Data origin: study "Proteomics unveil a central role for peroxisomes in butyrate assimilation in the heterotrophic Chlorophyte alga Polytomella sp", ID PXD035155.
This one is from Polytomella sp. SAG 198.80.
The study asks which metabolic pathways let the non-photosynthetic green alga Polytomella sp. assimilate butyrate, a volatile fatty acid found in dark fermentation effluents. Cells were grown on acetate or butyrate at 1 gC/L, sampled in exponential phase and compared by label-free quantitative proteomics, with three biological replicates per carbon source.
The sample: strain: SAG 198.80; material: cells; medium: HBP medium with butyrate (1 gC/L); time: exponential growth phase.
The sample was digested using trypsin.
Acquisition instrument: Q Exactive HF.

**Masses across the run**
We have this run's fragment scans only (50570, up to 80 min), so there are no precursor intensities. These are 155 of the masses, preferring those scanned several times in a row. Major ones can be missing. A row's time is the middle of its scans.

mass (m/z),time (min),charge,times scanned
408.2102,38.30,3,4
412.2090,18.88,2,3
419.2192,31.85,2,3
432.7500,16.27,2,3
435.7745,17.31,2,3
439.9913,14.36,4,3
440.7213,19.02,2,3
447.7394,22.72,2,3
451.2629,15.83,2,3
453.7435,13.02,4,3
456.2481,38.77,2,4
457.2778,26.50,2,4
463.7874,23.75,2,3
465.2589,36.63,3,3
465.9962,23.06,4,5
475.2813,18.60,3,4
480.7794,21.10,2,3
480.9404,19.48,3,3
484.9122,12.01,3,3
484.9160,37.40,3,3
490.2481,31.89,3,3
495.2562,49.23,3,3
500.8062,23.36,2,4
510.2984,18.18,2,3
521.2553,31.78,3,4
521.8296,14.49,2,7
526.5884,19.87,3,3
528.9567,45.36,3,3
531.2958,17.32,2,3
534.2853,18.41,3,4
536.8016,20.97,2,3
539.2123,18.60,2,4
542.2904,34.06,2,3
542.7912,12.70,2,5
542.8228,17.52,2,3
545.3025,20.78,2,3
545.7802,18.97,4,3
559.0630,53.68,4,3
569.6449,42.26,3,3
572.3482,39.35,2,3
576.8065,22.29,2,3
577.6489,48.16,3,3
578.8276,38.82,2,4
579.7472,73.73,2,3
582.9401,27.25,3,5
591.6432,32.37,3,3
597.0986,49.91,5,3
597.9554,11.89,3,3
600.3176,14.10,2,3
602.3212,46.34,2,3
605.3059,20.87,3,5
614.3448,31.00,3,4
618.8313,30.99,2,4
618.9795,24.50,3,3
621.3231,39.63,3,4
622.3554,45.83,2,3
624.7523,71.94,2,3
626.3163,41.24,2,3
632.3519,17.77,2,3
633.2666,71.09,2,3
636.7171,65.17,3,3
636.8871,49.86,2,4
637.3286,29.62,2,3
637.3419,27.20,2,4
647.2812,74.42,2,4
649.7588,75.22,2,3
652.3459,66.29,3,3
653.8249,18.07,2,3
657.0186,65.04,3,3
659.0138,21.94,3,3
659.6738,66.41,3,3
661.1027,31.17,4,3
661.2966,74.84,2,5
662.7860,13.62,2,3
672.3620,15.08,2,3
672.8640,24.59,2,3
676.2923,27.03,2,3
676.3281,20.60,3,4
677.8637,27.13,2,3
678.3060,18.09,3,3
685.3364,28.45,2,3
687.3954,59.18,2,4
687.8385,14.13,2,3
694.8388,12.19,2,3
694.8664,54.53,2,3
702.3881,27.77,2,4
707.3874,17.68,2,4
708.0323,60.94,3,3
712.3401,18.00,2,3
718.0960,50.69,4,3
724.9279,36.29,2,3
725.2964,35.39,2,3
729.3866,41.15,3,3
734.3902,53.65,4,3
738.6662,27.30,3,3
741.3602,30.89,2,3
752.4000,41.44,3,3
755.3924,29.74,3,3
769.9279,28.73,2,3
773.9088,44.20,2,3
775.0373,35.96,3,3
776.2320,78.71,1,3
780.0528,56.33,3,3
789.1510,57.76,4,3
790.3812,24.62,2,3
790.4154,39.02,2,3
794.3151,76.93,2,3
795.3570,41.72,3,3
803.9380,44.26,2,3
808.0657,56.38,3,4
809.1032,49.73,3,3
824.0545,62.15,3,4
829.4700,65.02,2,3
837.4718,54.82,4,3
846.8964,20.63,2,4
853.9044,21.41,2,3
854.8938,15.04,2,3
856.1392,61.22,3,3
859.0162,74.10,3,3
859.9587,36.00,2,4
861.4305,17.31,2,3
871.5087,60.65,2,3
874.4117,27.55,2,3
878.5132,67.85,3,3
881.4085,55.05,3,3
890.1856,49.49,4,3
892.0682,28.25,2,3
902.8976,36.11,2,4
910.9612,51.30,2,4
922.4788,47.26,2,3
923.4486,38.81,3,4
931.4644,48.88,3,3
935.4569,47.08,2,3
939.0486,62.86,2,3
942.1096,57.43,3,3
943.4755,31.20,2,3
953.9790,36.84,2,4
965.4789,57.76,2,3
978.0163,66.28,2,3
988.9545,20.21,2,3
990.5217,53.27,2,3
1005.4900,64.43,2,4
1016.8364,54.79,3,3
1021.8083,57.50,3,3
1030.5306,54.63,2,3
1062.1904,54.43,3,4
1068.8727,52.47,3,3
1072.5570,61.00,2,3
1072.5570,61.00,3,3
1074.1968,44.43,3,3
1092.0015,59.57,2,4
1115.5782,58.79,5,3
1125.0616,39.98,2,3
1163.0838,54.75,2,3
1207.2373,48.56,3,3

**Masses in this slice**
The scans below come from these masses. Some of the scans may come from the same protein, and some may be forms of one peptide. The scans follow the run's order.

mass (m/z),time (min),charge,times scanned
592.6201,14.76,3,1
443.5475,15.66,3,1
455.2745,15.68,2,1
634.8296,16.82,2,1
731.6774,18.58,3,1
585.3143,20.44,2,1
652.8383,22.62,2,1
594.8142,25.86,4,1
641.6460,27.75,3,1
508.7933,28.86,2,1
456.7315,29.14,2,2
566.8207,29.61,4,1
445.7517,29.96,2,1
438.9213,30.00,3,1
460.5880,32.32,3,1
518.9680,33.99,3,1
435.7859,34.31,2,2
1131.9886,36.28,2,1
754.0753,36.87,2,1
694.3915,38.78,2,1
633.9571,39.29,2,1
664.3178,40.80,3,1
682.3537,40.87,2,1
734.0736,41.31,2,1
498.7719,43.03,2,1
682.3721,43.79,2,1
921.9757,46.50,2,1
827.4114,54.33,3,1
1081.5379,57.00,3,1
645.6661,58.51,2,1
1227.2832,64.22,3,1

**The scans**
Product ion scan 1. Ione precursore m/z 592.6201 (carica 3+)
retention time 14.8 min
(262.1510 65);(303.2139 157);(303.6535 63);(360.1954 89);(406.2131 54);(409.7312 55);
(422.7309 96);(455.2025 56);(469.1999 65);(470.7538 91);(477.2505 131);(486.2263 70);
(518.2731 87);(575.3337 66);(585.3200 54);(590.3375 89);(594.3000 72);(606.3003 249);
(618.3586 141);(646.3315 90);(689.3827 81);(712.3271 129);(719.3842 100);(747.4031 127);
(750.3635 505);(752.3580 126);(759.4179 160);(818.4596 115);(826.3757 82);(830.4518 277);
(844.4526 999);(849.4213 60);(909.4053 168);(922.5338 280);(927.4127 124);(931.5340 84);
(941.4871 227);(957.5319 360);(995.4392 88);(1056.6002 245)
Peptide matches: {"KENNPENTVC(cam)LAC(cam)VK": 0.99}
Explained peaks: y_3 at 406.2131 | b_8-H2O++ at 455.2025 | b_4-NH3 at 469.1999 | y_4 at 477.2505 | b_4 at 486.2263 | y_5 at 590.3375 | b_6 at 712.3271 | y_6 at 750.3635 | b_7 at 826.3757 | y_7 at 849.4213 | b_8-H2O at 909.4053 | b_8 at 927.4127
Probable second peptide in the scan: KDPQHIVLPESLDKR, charge 3, m/z 592.33; its peaks: y_2 at 303.2139 | b_5 at 606.3003 | y_5 at 618.3586 | b_6 at 719.3842 | y_6 at 747.4031 | y_7 at 844.4526 | b_8 at 931.5340 | y_8 at 957.5319 | y_9 at 1056.6002

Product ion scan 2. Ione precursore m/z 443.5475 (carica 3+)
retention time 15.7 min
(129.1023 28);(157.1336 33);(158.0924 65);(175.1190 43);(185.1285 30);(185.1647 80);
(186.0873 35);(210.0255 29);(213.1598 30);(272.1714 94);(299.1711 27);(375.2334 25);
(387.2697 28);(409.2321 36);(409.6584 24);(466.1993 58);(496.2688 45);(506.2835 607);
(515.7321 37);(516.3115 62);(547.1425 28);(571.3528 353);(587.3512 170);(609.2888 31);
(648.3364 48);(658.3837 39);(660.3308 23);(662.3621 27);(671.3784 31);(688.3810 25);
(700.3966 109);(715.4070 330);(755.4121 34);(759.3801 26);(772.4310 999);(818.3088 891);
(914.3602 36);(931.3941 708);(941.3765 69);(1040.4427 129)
Peptide matches: no confident match

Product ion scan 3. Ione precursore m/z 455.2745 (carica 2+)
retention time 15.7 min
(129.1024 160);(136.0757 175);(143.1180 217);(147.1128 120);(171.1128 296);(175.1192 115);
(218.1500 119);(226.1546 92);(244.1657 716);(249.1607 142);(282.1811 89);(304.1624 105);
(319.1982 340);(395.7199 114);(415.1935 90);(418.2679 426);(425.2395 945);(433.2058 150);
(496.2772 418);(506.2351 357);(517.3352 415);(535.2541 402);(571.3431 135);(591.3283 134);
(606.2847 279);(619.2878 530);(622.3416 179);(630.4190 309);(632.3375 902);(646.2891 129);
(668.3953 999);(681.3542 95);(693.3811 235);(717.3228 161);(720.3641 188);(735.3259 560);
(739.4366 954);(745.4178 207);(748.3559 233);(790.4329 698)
Peptide matches: {"AVAPLVDPK": 0.99}
Explained peaks: y_1-H2O at 129.1024 | a_2 at 143.1180 | y_1 at 147.1128 | b_2 at 171.1128 | y_2-H2O at 226.1546 | y_2 at 244.1657 | internal-APL at 282.1811 | internal-PLVD at 425.2395 | y_5 at 571.3431 | y_6 at 668.3953 | y_7 at 739.4366 | b_8-H2O at 745.4178

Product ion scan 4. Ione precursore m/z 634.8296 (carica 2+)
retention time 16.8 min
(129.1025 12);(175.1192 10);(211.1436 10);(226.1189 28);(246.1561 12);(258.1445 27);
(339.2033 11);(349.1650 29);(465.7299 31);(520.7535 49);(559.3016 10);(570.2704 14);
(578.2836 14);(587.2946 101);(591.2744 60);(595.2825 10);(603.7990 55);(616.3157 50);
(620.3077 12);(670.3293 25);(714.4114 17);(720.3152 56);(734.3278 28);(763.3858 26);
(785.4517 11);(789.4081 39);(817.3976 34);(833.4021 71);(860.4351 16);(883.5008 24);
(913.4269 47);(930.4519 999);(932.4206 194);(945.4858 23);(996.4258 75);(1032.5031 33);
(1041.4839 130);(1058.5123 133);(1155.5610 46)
Peptide matches: {"LPQPLESEEAR": 0.99}
Explained peaks: y_1 at 175.1192 | b_2 at 211.1436 | internal-PQ at 226.1189 | y_2 at 246.1561 | b_3 at 339.2033 | y_8++ at 465.7299 | y_9-H2O++ at 520.7535 | y_10++ at 578.2836 | y_5 at 591.2744 | y_6 at 720.3152 | y_7 at 833.4021 | y_8-NH3 at 913.4269 | y_8 at 930.4519 | y_9-NH3 at 1041.4839 | y_9 at 1058.5123 | y_10 at 1155.5610

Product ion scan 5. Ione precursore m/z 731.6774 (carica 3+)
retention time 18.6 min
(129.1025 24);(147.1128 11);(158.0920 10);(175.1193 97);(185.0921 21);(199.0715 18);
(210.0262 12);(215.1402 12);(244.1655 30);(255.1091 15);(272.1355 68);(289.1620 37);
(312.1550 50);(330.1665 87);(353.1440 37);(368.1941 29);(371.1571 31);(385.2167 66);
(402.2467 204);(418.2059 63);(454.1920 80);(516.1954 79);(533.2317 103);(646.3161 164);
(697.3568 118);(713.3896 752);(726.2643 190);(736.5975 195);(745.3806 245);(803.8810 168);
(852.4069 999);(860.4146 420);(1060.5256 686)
Peptide matches: {"ESATTPSTDDKSIDVLDENR": 0.99}
Explained peaks: y_1-NH3 at 158.0920 | y_1 at 175.1193 | internal-PS at 185.0921 | b_2-H2O at 199.0715 | y_2-NH3 at 272.1355 | y_2 at 289.1620 | b_4-H2O at 371.1571 | y_3 at 418.2059 | internal-PSTDD at 516.1954 | y_4 at 533.2317 | y_5 at 646.3161 | y_6 at 745.3806 | y_14++ at 803.8810 | y_15++ at 852.4069 | y_7 at 860.4146 | y_9 at 1060.5256

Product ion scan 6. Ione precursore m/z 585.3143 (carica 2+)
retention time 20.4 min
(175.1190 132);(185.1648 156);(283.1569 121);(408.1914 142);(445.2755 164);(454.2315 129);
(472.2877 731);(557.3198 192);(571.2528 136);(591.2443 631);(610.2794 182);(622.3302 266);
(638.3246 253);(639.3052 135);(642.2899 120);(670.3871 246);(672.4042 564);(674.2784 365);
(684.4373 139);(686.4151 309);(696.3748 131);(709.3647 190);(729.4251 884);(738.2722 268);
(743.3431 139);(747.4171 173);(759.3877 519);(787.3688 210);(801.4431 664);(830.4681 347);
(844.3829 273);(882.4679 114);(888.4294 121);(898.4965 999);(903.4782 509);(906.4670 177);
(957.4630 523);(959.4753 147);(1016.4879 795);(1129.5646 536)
Peptide matches: {"LVLTTAYTC(cam)K": 0.90}
Explained peaks: a_2 at 185.1648 | y_3 at 408.1914 | y_4 at 571.2528 | y_5 at 642.2899 | y_6 at 743.3431 | y_7 at 844.3829 | y_8 at 957.4630

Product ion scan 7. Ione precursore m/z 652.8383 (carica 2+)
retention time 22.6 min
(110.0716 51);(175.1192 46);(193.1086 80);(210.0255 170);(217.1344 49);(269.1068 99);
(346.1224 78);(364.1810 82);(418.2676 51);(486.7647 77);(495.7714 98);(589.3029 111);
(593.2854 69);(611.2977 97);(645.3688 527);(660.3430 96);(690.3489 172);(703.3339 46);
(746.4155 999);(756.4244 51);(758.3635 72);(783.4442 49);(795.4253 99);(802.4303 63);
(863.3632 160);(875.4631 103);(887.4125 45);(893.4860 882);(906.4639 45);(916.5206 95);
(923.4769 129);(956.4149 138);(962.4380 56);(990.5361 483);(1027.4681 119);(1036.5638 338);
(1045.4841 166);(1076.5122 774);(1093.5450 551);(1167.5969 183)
Peptide matches: {"HMIQTFESAIK": 0.99}
Explained peaks: imm. H at 110.0716 | b_2 at 269.1068 | b_3-H2O at 364.1810 | y_4 at 418.2676 | b_5-H2O at 593.2854 | b_5 at 611.2977 | b_6 at 758.3635 | y_7 at 795.4253 | b_7 at 887.4125 | y_8-NH3 at 906.4639 | y_8 at 923.4769 | b_8-H2O at 956.4149 | b_9-H2O at 1027.4681 | y_9 at 1036.5638 | b_9 at 1045.4841 | y_10 at 1167.5969

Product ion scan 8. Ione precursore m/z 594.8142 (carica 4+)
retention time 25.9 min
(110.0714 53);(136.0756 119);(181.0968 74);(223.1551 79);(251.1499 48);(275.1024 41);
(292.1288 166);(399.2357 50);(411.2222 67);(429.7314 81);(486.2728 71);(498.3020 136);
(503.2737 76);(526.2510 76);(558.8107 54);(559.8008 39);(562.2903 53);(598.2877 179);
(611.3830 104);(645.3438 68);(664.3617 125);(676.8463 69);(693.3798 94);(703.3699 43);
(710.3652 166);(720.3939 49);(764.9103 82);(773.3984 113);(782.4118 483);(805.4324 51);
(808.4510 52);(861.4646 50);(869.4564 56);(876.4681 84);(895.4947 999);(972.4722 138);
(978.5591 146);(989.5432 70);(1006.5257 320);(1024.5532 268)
Peptide matches: {"RLEVLSPC(cam)LHM(ox)PPTQHFGLK": 0.60}
Explained peaks: imm. H at 110.0714 | b_3 at 399.2357 | b_4 at 498.3020 | b_5 at 611.3830 | b_11++ at 676.8463 | y_9 at 1024.5532

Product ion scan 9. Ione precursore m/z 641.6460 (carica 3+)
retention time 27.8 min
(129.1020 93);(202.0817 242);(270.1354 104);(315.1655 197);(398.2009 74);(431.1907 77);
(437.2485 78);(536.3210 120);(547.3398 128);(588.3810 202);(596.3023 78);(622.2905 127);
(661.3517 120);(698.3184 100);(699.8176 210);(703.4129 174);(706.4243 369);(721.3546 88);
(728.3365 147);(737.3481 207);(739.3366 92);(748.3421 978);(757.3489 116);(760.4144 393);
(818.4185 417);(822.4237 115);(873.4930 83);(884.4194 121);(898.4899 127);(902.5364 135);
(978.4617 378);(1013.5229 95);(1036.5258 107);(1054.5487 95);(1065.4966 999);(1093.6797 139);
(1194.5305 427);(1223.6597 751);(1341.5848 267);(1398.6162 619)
Peptide matches: {"SNLLPGFESC(cam)DDATIKR": 0.99}
Explained peaks: b_2 at 202.0817 | b_3 at 315.1655 | internal-PGFE at 431.1907 | y_5 at 588.3810 | y_12++ at 699.8176 | y_6 at 703.4129 | y_13-H2O++ at 739.3366 | y_13++ at 748.3421 | y_8 at 978.4617 | y_9 at 1065.4966 | y_10 at 1194.5305 | y_12 at 1398.6162

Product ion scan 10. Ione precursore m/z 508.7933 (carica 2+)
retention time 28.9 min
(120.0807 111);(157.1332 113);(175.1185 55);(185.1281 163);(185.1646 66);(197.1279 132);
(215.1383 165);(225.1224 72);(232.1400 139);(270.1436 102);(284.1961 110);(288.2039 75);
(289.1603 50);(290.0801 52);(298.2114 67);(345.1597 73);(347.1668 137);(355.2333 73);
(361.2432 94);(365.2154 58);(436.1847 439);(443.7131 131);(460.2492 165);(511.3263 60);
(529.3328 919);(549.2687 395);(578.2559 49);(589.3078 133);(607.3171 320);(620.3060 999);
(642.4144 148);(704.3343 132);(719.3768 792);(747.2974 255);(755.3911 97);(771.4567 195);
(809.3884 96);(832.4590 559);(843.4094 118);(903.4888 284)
Peptide matches: {"LALVALC(cam)EK": 0.99}
Explained peaks: a_2 at 157.1332 | b_2 at 185.1281 | internal-ALV at 284.1961 | internal-C(cam)E at 290.0801 | b_3 at 298.2114 | internal-ALC(cam) at 345.1597 | internal-ALVA at 355.2333 | y_3 at 436.1847 | y_4 at 549.2687 | y_5 at 620.3060 | y_6 at 719.3768 | y_7 at 832.4590 | y_8 at 903.4888

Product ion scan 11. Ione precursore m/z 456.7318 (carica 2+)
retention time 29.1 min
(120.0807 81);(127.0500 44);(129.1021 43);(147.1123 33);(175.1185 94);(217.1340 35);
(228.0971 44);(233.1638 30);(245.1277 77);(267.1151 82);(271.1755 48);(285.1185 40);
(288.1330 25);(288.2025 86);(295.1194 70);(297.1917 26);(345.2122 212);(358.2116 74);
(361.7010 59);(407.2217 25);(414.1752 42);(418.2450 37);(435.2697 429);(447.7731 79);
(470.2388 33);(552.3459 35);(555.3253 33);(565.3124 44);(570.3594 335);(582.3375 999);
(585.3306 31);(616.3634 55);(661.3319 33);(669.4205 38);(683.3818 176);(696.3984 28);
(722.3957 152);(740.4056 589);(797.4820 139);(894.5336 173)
Peptide matches: {"GDGTFFLR": 0.99}
Explained peaks: imm. F at 120.0807 | y_1 at 175.1185 | y_2-NH3 at 271.1755 | y_2 at 288.2025 | y_6-H2O++ at 361.7010 | y_3-NH3 at 418.2450 | y_3 at 435.2697 | y_4-NH3 at 565.3124 | y_4 at 582.3375 | y_5 at 683.3818 | y_6-H2O at 722.3957 | y_6 at 740.4056
Probable second peptide in the scan: LPFIPGAVPKPTK, charge 3, m/z 455.61; its peaks: y_1 at 147.1123 | y_3 at 345.2122 | b_3 at 358.2116 | y_5 at 570.3594 | y_8 at 797.4820 | y_9 at 894.5336

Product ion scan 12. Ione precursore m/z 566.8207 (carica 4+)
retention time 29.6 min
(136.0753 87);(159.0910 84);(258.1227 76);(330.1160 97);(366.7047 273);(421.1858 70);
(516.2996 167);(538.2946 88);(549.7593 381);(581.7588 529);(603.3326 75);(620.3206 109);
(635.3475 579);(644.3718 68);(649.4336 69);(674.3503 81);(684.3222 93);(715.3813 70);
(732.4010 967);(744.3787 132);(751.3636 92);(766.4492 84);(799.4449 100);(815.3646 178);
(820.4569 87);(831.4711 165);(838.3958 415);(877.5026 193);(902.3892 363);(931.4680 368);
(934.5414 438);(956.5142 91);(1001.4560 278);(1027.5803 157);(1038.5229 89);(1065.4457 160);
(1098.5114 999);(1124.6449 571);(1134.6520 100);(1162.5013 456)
Peptide matches: {"LDVAGGEELKKPPVVPPLYSR": 0.90}
Explained peaks: imm. Y at 136.0753 | y_6++ at 366.7047 | y_4 at 538.2946 | y_5 at 635.3475 | y_6-NH3 at 715.3813 | y_6 at 732.4010 | y_7 at 831.4711 | y_9 at 1027.5803 | y_10 at 1124.6449

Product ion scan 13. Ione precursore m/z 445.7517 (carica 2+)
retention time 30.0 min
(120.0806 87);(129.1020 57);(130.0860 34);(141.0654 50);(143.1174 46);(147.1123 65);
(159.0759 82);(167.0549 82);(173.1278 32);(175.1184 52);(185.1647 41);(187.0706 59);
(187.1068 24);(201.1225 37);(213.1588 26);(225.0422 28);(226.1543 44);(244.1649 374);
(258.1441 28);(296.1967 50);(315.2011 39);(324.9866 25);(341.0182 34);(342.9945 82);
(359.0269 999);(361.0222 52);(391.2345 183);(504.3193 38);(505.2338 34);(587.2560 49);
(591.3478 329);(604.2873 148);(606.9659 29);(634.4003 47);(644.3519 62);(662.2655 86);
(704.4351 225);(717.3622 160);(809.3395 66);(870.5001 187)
Peptide matches: {"GELSIFPK": 0.99}
Explained peaks: imm. F at 120.0806 | y_1-H2O at 129.1020 | y_1-NH3 at 130.0860 | y_1 at 147.1123 | a_2 at 159.0759 | b_2 at 187.0706 | y_2-H2O at 226.1543 | y_2 at 244.1649 | y_3 at 391.2345 | y_4 at 504.3193 | y_5 at 591.3478 | y_6 at 704.4351

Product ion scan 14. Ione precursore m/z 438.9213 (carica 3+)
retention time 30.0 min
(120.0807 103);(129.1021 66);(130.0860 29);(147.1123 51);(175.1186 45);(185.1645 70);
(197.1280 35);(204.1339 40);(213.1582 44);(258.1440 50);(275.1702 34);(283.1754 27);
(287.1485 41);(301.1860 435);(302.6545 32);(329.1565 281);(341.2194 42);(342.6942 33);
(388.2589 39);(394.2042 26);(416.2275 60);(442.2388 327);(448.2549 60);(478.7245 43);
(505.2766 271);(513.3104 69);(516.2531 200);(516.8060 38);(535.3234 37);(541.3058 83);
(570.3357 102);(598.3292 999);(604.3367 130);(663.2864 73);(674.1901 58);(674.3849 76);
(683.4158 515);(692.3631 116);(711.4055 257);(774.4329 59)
Peptide matches: {"RGDIVGIVGFPGK": 0.99}
Explained peaks: imm. F at 120.0807 | y_1-H2O at 129.1021 | y_1-NH3 at 130.0860 | y_1 at 147.1123 | internal-IV-CO at 185.1645 | y_2 at 204.1339 | internal-IV at 213.1582 | y_3-H2O at 283.1754 | y_3 at 301.1860 | b_3 at 329.1565 | b_4 at 442.2388 | y_4 at 448.2549 | y_5 at 505.2766 | a_5 at 513.3104 | b_5 at 541.3058 | a_6 at 570.3357 | b_6 at 598.3292 | y_6 at 604.3367 | a_7 at 683.4158 | b_7 at 711.4055

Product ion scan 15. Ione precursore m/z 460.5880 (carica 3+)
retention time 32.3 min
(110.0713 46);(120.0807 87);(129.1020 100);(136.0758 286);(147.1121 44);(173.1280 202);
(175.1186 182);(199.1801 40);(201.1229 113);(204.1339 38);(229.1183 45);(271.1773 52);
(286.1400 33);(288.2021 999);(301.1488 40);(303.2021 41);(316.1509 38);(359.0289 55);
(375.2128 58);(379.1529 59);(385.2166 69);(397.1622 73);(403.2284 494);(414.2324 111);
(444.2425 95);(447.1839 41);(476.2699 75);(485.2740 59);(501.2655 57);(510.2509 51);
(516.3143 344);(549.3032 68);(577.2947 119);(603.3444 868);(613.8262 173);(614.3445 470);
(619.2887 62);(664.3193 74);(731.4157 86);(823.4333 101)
Peptide matches: {"SLKDLGYSLDIR": 0.99}
Explained peaks: imm. Y at 136.0758 | a_2 at 173.1280 | y_1 at 175.1186 | b_2 at 201.1229 | internal-DL at 229.1183 | y_2-NH3 at 271.1773 | internal-DLG at 286.1400 | y_2 at 288.2021 | internal-SLD at 316.1509 | y_3-H2O at 385.2166 | y_3 at 403.2284 | internal-KDLG at 414.2324 | b_4 at 444.2425 | y_4 at 516.3143 | y_5 at 603.3444 | b_6 at 614.3445 | y_7 at 823.4333

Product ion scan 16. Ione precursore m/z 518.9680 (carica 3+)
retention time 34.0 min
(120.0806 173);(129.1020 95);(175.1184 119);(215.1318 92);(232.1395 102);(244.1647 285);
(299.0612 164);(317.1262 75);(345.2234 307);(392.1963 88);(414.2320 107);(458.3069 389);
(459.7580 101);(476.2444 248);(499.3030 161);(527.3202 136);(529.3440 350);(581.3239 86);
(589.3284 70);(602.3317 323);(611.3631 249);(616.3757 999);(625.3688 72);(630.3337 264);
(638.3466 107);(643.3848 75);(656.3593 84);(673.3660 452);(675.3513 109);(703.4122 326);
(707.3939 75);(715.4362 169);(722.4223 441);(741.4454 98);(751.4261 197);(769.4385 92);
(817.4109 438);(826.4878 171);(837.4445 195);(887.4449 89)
Peptide matches: {"ELIKDGIIAGGMIPK": 0.90}
Explained peaks: y_1-H2O at 129.1020 | y_2 at 244.1647 | b_5-H2O at 581.3239 | y_6 at 602.3317 | b_6-H2O at 638.3466 | b_6 at 656.3593 | y_7 at 673.3660 | a_7 at 741.4454 | b_7-H2O at 751.4261 | b_7 at 769.4385

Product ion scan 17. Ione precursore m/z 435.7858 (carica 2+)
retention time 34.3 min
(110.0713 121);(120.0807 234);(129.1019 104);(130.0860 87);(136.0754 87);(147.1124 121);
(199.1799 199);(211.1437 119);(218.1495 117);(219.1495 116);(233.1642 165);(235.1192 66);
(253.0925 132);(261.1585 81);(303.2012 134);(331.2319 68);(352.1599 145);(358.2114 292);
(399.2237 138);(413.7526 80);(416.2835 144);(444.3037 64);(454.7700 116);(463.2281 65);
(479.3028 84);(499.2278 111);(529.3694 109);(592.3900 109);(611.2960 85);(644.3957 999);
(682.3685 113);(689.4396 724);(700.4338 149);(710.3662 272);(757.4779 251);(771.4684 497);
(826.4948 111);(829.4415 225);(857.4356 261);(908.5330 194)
Peptide matches: {"ILGQKRR": 0.35}
Explained peaks: a_2 at 199.1799 | y_5 at 644.3957 | y_6 at 757.4779

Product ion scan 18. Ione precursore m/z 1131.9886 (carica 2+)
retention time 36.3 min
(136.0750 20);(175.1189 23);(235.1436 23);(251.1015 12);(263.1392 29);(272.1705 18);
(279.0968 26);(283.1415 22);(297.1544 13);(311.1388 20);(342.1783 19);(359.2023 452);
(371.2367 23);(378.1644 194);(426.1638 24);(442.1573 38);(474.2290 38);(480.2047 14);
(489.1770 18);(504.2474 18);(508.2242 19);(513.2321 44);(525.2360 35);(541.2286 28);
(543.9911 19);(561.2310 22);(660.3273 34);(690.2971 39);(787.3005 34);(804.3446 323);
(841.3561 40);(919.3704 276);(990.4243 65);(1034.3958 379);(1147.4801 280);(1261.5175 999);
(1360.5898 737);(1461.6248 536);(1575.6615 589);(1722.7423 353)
Peptide matches: {"VYDYFNTVNLDDNSEDPSR": 0.99}
Explained peaks: imm. Y at 136.0750 | y_1 at 175.1189 | a_2 at 235.1436 | internal-YD-CO at 251.1015 | b_2 at 263.1392 | internal-YD at 279.0968 | internal-YF-CO at 283.1415 | internal-YF at 311.1388 | y_3-NH3 at 342.1783 | y_3 at 359.2023 | b_3 at 378.1644 | internal-DYF at 426.1638 | internal-YDY at 442.1573 | y_4 at 474.2290 | a_4 at 513.2321 | b_4 at 541.2286 | y_6 at 690.2971 | y_7 at 804.3446 | y_8 at 919.3704 | y_9 at 1034.3958 | y_10 at 1147.4801 | y_11 at 1261.5175 | y_12 at 1360.5898 | y_13 at 1461.6248 | y_14 at 1575.6615 | y_15 at 1722.7423

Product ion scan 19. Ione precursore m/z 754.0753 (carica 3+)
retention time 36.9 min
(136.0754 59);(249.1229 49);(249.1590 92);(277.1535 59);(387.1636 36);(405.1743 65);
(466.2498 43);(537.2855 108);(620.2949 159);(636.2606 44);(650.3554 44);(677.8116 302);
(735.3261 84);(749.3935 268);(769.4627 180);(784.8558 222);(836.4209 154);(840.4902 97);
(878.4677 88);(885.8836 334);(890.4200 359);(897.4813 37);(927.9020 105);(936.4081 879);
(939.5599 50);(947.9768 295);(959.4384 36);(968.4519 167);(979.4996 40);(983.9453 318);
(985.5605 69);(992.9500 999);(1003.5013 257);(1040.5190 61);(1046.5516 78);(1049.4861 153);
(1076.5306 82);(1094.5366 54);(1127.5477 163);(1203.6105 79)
Peptide matches: {"LASHQLVEESVQVAPVDGILR": 0.90}
Explained peaks: b_5 at 537.2855 | b_6 at 650.3554 | y_7 at 769.4627 | y_8 at 840.4902 | b_8 at 878.4677 | y_9 at 939.5599 | b_10-H2O at 1076.5306 | b_10 at 1094.5366

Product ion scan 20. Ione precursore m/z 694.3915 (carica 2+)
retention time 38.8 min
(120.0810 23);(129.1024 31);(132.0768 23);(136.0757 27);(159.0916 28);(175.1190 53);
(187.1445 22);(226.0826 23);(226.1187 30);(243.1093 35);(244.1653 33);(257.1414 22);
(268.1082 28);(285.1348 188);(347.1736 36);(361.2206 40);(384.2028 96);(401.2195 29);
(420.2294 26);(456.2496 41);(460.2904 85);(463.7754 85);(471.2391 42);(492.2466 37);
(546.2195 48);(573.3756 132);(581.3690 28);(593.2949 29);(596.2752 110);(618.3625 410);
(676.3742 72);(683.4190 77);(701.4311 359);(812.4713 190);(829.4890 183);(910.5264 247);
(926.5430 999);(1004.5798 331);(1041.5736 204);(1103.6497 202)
Peptide matches: {"FHVSISVPGFVAK": 0.90}
Explained peaks: imm. F at 120.0810 | y_1-H2O at 129.1024 | a_2 at 257.1414 | b_2 at 285.1348 | b_3 at 384.2028 | internal-VPGF at 401.2195 | b_4 at 471.2391 | y_6 at 618.3625 | y_10 at 1004.5798 | y_11 at 1103.6497

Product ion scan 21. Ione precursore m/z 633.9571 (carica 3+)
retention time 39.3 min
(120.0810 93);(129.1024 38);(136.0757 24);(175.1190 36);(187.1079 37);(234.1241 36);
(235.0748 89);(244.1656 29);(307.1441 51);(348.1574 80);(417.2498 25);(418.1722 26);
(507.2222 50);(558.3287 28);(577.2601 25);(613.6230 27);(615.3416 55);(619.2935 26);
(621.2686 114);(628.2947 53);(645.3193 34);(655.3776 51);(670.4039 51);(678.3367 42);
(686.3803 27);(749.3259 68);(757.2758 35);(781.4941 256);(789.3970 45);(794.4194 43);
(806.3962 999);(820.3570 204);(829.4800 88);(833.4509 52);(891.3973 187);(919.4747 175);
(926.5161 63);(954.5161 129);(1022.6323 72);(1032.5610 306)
Peptide matches: {"NFTVDLDGFAAQNAEC(cam)K": 0.90}
Explained peaks: imm. F at 120.0810 | y_1-H2O at 129.1024 | a_2 at 234.1241 | y_2 at 307.1441 | y_3-H2O at 418.1722 | y_4 at 507.2222 | b_5 at 577.2601 | y_5 at 621.2686 | y_6 at 749.3259 | y_7 at 820.3570 | y_8 at 891.3973
Probable second peptide in the scan: APNRPIASFIFAGPTGVGK, charge 3, m/z 634.02; its peaks: y_7 at 615.3416 | y_8 at 686.3803 | y_9 at 833.4509 | b_9 at 954.5161

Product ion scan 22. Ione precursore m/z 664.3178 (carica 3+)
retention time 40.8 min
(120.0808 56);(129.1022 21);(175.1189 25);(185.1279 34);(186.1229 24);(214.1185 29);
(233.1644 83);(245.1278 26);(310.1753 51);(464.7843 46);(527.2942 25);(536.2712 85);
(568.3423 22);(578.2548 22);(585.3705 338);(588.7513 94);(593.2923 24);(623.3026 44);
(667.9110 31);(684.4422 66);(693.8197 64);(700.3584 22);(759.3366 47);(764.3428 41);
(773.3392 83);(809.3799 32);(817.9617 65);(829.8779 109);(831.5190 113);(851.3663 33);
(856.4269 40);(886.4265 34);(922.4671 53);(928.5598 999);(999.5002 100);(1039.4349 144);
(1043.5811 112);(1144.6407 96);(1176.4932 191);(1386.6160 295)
Peptide matches: {"FINVMPLHDDWSPEYK": 0.99}
Explained peaks: imm. F at 120.0808 | y_1-H2O at 129.1022 | a_2 at 233.1644 | y_2 at 310.1753 | y_4 at 536.2712 | internal-PLHDD at 578.2548 | y_9++ at 588.7513 | y_5 at 623.3026 | y_11++ at 693.8197 | y_12++ at 759.3366 | y_6 at 809.3799 | y_8 at 1039.4349 | y_9 at 1176.4932 | y_11 at 1386.6160

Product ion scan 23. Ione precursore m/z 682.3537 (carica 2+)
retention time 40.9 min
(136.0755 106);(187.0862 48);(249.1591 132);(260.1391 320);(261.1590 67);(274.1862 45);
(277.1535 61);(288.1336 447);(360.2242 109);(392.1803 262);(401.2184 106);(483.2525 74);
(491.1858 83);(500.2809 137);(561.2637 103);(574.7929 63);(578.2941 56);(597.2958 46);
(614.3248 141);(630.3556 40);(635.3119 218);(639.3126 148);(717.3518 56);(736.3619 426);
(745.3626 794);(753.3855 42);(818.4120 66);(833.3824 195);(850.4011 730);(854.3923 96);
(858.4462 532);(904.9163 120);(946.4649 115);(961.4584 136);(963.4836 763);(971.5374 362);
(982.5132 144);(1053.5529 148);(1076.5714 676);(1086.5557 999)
Peptide matches: {"YLDLIMNPEVR with an M+1 precursor": 0.99}
Explained peaks: imm. Y at 136.0755 | a_2 at 249.1591 | y_2 at 274.1862 | b_2 at 277.1535 | b_3 at 392.1803 | y_4-NH3 at 483.2525 | y_4 at 500.2809 | y_5-NH3 at 597.2958 | y_5 at 614.3248 | y_6 at 745.3626 | y_7 at 858.4462 | y_8 at 971.5374 | y_9 at 1086.5557

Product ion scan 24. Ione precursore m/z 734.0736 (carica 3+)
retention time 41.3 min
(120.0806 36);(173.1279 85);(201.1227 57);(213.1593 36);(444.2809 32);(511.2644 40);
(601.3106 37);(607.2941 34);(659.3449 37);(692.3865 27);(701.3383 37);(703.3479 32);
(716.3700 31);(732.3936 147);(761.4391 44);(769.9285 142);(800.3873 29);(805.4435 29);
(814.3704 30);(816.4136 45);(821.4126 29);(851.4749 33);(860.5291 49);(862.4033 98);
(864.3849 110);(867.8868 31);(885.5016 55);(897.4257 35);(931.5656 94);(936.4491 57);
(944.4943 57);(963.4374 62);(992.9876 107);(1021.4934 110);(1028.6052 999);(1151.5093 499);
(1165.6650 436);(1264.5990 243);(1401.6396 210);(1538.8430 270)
Peptide matches: {"TVLANYPYIHPAVITSIATR": 0.90}
Explained peaks: a_2 at 173.1279 | b_2 at 201.1227 | internal-VL at 213.1593 | internal-PYIH at 511.2644 | y_7 at 761.4391 | y_14++ at 769.9285 | y_15++ at 851.4749 | y_8 at 860.5291 | y_9 at 931.5656 | y_10 at 1028.6052 | y_11 at 1165.6650 | y_14 at 1538.8430

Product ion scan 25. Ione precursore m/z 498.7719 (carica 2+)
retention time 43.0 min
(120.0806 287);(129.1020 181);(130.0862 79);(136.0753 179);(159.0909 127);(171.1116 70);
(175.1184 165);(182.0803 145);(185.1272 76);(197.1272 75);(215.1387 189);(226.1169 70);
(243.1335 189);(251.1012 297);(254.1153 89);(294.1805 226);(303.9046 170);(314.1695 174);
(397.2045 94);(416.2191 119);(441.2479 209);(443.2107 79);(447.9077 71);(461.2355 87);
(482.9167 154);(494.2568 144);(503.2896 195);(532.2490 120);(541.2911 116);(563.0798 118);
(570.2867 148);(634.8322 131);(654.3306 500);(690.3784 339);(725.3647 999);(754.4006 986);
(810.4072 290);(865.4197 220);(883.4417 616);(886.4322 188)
Peptide matches: {"LEALEFFK": 0.99}
Explained peaks: imm. F at 120.0806 | y_1-H2O at 129.1020 | y_1-NH3 at 130.0862 | a_2 at 215.1387 | b_2 at 243.1335 | y_2 at 294.1805 | b_3 at 314.1695 | y_3 at 441.2479 | internal-EALE at 443.2107 | internal-ALEF at 461.2355 | y_4 at 570.2867 | y_6 at 754.4006 | y_7 at 883.4417

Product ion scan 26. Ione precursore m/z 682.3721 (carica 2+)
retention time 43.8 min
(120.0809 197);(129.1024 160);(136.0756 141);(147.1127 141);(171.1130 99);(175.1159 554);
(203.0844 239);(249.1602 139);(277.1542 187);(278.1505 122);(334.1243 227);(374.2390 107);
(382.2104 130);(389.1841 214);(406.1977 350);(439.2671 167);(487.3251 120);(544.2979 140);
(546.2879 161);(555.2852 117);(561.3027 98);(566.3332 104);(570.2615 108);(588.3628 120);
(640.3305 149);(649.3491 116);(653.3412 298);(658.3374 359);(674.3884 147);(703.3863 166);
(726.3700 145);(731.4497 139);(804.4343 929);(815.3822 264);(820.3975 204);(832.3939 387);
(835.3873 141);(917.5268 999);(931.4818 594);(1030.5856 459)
Peptide matches: {"MAMLLTDTINIK": 0.99}
Explained peaks: y_1-H2O at 129.1024 | y_1 at 147.1127 | b_2 at 203.0844 | b_3 at 334.1243 | y_3 at 374.2390 | y_4 at 487.3251 | y_5 at 588.3628 | y_6 at 703.3863 | y_7 at 804.4343 | y_8 at 917.5268

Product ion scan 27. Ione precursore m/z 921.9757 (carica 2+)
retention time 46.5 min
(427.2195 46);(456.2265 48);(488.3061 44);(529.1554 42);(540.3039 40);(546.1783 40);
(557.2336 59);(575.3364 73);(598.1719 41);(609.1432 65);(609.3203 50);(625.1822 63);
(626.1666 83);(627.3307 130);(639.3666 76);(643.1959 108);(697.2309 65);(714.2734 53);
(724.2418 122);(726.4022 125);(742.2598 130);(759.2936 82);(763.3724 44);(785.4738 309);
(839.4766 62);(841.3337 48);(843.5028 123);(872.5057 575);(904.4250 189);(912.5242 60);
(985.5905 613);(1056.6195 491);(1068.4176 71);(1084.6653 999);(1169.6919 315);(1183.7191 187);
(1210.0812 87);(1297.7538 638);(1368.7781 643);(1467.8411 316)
Peptide matches: {"SDDNNNVVISPLSELVK": 0.99}
Explained peaks: internal-PLSE at 427.2195 | y_4 at 488.3061 | b_5-NH3 at 529.1554 | internal-PLSEL at 540.3039 | b_5 at 546.1783 | y_5 at 575.3364 | internal-PLSELV at 639.3666 | b_6-NH3 at 643.1959 | b_7-NH3 at 742.2598 | b_7 at 759.2936 | y_7 at 785.4738 | b_8-NH3 at 841.3337 | y_8 at 872.5057 | y_9 at 985.5905 | y_10 at 1084.6653 | y_11 at 1183.7191 | y_12 at 1297.7538

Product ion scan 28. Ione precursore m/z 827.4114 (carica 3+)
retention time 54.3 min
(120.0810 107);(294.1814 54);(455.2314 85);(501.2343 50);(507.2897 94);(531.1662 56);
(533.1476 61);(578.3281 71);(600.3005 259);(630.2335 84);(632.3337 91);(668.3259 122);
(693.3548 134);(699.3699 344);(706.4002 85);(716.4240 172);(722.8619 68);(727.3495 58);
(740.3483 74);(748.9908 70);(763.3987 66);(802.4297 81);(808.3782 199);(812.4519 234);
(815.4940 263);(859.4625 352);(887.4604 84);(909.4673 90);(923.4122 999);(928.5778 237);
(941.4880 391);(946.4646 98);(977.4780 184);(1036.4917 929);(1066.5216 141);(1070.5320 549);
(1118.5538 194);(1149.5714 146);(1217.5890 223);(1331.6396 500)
Peptide matches: {"KENEVVLEEFNLLDDDANVFK": 0.99}
Explained peaks: imm. F at 120.0810 | y_2 at 294.1814 | b_4 at 501.2343 | y_4 at 507.2897 | y_5 at 578.3281 | b_5 at 600.3005 | y_6 at 693.3548 | b_6 at 699.3699 | b_12++ at 722.8619 | y_7 at 808.3782 | b_7 at 812.4519 | y_8 at 923.4122 | b_8 at 941.4880 | y_9 at 1036.4917 | b_9 at 1070.5320 | y_10 at 1149.5714 | b_10 at 1217.5890 | b_11 at 1331.6396

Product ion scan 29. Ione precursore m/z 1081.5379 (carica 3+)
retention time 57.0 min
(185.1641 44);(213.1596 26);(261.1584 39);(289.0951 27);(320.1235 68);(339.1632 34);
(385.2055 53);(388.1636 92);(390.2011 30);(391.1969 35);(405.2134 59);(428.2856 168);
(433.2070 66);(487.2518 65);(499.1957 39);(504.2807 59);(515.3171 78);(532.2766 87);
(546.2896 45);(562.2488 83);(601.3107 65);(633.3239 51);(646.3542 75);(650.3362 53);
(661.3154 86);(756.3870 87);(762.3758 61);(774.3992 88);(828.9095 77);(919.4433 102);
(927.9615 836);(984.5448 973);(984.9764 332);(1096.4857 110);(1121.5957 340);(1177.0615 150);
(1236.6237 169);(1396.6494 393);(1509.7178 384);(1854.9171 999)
Peptide matches: {"LVGDFLEVQC(cam)INPTFIC(cam)DHPQLMSPLAK": 0.99}
Explained peaks: a_2 at 185.1641 | b_2 at 213.1596 | internal-FL at 261.1584 | internal-QC(cam) at 289.0951 | internal-GDF at 320.1235 | b_4 at 385.2055 | internal-VQC(cam) at 388.1636 | internal-FLE at 390.2011 | y_4 at 428.2856 | internal-GDFL at 433.2070 | a_5 at 504.2807 | y_5 at 515.3171 | b_5 at 532.2766 | y_6 at 646.3542 | b_7-H2O at 756.3870 | b_7 at 774.3992 | y_14++ at 828.9095 | y_16-NH3++ at 919.4433 | y_16++ at 927.9615 | y_9 at 984.5448 | y_17++ at 984.9764 | y_10 at 1121.5957 | y_20-NH3++ at 1177.0615 | y_11 at 1236.6237 | y_12 at 1396.6494 | y_13 at 1509.7178 | y_16 at 1854.9171

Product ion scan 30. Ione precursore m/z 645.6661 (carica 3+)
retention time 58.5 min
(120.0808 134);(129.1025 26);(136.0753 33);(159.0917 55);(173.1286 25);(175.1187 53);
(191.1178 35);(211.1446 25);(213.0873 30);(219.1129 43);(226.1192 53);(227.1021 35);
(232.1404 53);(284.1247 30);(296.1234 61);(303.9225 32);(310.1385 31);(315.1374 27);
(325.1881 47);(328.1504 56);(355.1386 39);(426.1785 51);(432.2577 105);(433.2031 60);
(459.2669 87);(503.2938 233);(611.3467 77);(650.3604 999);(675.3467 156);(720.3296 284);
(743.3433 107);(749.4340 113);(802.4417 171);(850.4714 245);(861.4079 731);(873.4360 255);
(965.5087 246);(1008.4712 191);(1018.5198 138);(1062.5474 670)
Peptide matches: {"FAVDPETLPDTVFASIGR": 0.99}
Explained peaks: imm. F at 120.0808 | y_1 at 175.1187 | a_2 at 191.1178 | internal-LP at 211.1446 | internal-DP at 213.0873 | b_2 at 219.1129 | internal-PE at 227.1021 | y_2 at 232.1404 | internal-PET-H2O at 310.1385 | internal-PET at 328.1504 | y_4 at 432.2577 | b_4 at 433.2031 | y_5 at 503.2938 | y_6 at 650.3604 | y_7 at 749.4340 | y_8 at 850.4714 | b_8 at 873.4360 | y_9 at 965.5087 | y_10 at 1062.5474

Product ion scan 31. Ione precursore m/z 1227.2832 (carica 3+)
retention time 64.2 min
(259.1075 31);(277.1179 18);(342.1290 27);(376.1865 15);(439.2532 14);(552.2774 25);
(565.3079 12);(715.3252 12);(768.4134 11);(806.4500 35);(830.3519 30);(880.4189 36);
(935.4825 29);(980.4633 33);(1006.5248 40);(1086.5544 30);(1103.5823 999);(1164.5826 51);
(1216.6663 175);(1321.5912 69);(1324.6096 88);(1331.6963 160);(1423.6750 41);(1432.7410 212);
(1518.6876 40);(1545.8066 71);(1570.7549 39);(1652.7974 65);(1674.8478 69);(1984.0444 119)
Peptide matches: {"(ac)-SFVPDEPLYDFDKTPVIEITDIPAEQIQYVR": 0.90}
Explained peaks: b_2-H2O at 259.1075 | b_2 at 277.1179 | internal-PDE at 342.1290 | b_3 at 376.1865 | internal-PVIE at 439.2532 | y_4 at 565.3079 | internal-PDEPLY at 715.3252 | y_6 at 806.4500 | y_7 at 935.4825 | y_8 at 1006.5248 | y_9-NH3 at 1086.5544 | y_9 at 1103.5823 | y_10 at 1216.6663 | y_11 at 1331.6963 | y_12 at 1432.7410 | y_13 at 1545.8066 | y_14 at 1674.8478

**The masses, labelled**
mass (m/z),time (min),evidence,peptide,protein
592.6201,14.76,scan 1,KENNPENTVC(cam)LAC(cam)VK,CRAL-TRIO domain-containing protein (A0A7S0UYL0)
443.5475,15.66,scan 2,not assigned,-
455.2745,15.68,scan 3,AVAPLVDPK,CRAL-TRIO domain-containing protein (A0A7S0UYL0)
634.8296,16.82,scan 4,LPQPLESEEAR,Lysine--tRNA ligase (A0A7S0YMZ5)
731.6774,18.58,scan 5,ESATTPSTDDKSIDVLDENR,Dolichyl-diphosphooligosaccharide--protein glycosyltransferase 48 kDa subunit (A0A7S0YD16)
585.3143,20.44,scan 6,LVLTTAYTC(cam)K,"50S ribosomal protein L22, chloroplastic (A0A7S0V2L0)"
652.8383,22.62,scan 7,HMIQTFESAIK,CRAL-TRIO domain-containing protein (A0A7S0UYL0)
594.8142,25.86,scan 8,RLEVLSPC(cam)LHM(ox)PPTQHFGLK (uncertain),"Lysine--tRNA ligase (A0A7S0YMZ5), if the peptide is right"
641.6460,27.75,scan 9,SNLLPGFESC(cam)DDATIKR,CRAL-TRIO domain-containing protein (A0A7S0UYL0)
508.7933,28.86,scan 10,LALVALC(cam)EK,Lysine--tRNA ligase (A0A7S0YMZ5)
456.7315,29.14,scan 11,GDGTFFLR,Dolichyl-diphosphooligosaccharide--protein glycosyltransferase 48 kDa subunit (A0A7S0YD16)
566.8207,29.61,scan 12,LDVAGGEELKKPPVVPPLYSR,"50S ribosomal protein L22, chloroplastic (A0A7S0V2L0)"
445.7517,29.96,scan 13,GELSIFPK,Lysine--tRNA ligase (A0A7S0YMZ5)
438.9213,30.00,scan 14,RGDIVGIVGFPGK,Lysine--tRNA ligase (A0A7S0YMZ5)
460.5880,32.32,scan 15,SLKDLGYSLDIR,Dolichyl-diphosphooligosaccharide--protein glycosyltransferase 48 kDa subunit (A0A7S0YD16)
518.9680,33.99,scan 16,ELIKDGIIAGGMIPK,acetylglutamate kinase (A6XGV3)
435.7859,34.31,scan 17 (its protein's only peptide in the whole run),ILGQKRR (only a guess),"Uncharacterized protein (A0A7S0UPP8), if the peptide is right (rests on one peptide)"
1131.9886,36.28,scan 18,VYDYFNTVNLDDNSEDPSR,Dolichyl-diphosphooligosaccharide--protein glycosyltransferase 48 kDa subunit (A0A7S0YD16)
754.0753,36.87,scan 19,LASHQLVEESVQVAPVDGILR,Exoribonuclease Xrn1 D2/D3 domain-containing protein (A0A7S0UTZ0)
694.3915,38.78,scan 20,FHVSISVPGFVAK,Lysine--tRNA ligase (A0A7S0YMZ5)
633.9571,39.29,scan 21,NFTVDLDGFAAQNAEC(cam)K,Lysine--tRNA ligase (A0A7S0YMZ5)
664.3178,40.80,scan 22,FINVMPLHDDWSPEYK,Uncharacterized protein (A0A7S0UQW3)
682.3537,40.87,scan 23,YLDLIMNPEVR with an M+1 precursor,Lysine--tRNA ligase (A0A7S0YMZ5)
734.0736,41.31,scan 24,TVLANYPYIHPAVITSIATR,Exoribonuclease Xrn1 D2/D3 domain-containing protein (A0A7S0UTZ0)
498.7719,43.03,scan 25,LEALEFFK,Uncharacterized protein (A0A7S0YGV5)
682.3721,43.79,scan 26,MAMLLTDTINIK,Lysine--tRNA ligase (A0A7S0YMZ5)
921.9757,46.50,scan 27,SDDNNNVVISPLSELVK,"50S ribosomal protein L22, chloroplastic (A0A7S0V2L0)"
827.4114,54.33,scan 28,KENEVVLEEFNLLDDDANVFK,Prefoldin subunit 6 (A0A7S0YAF3)
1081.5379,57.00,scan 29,LVGDFLEVQC(cam)INPTFIC(cam)DHPQLMSPLAK,Lysine--tRNA ligase (A0A7S0YMZ5)
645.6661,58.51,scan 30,FAVDPETLPDTVFASIGR,Uncharacterized protein (A0A7S0YGV5)
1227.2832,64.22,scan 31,(ac)-SFVPDEPLYDFDKTPVIEITDIPAEQIQYVR,CRAL-TRIO domain-containing protein (A0A7S0UYL0)

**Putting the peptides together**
- Scans 1, 3, 7, 9 and 31: 5 peptides of CRAL-TRIO domain-containing protein (PPAR00522_LOCUS8850, A0A7S0UYL0, Polytomella parva). These scans cover residues 2-49, 73-87, 125-135 and 196-204 of its 325 residues.
- Scans 4, 10, 13, 14, 20, 21, 23, 26 and 29: 9 peptides of Lysine--tRNA ligase (PPAR00522_LOCUS17326, A0A7S0YMZ5, Polytomella parva). These scans cover residues 157-169, 220-249, 253-260, 290-300, 467-486, 504-531 and 611-622 of its 633 residues. Scan 8 may belong here too.
- Scans 5, 11, 15 and 18: 4 peptides of Dolichyl-diphosphooligosaccharide--protein glycosyltransferase 48 kDa subunit (PPAR00522_LOCUS204, A0A7S0YD16, Polytomella parva). These scans cover residues 44-55, 134-152, 331-350 and 380-387 of its 459 residues.
- Scans 6, 12 and 27: 3 peptides of 50S ribosomal protein L22, chloroplastic (PPAR00522_LOCUS13669, A0A7S0V2L0, Polytomella parva). These scans cover residues 58-74, 84-104 and 210-219 of its 284 residues.
- Scans 19 and 24: 2 peptides of Exoribonuclease Xrn1 D2/D3 domain-containing protein (PPAR00522_LOCUS7826, A0A7S0UTZ0, Polytomella parva). These scans cover residues 77-96 and 580-600 of its 1443 residues.
- Scans 25 and 30: 2 peptides of Uncharacterized protein (PPAR00522_LOCUS6147, A0A7S0YGV5, Polytomella parva). These scans cover residues 237-244 and 246-263 of its 317 residues.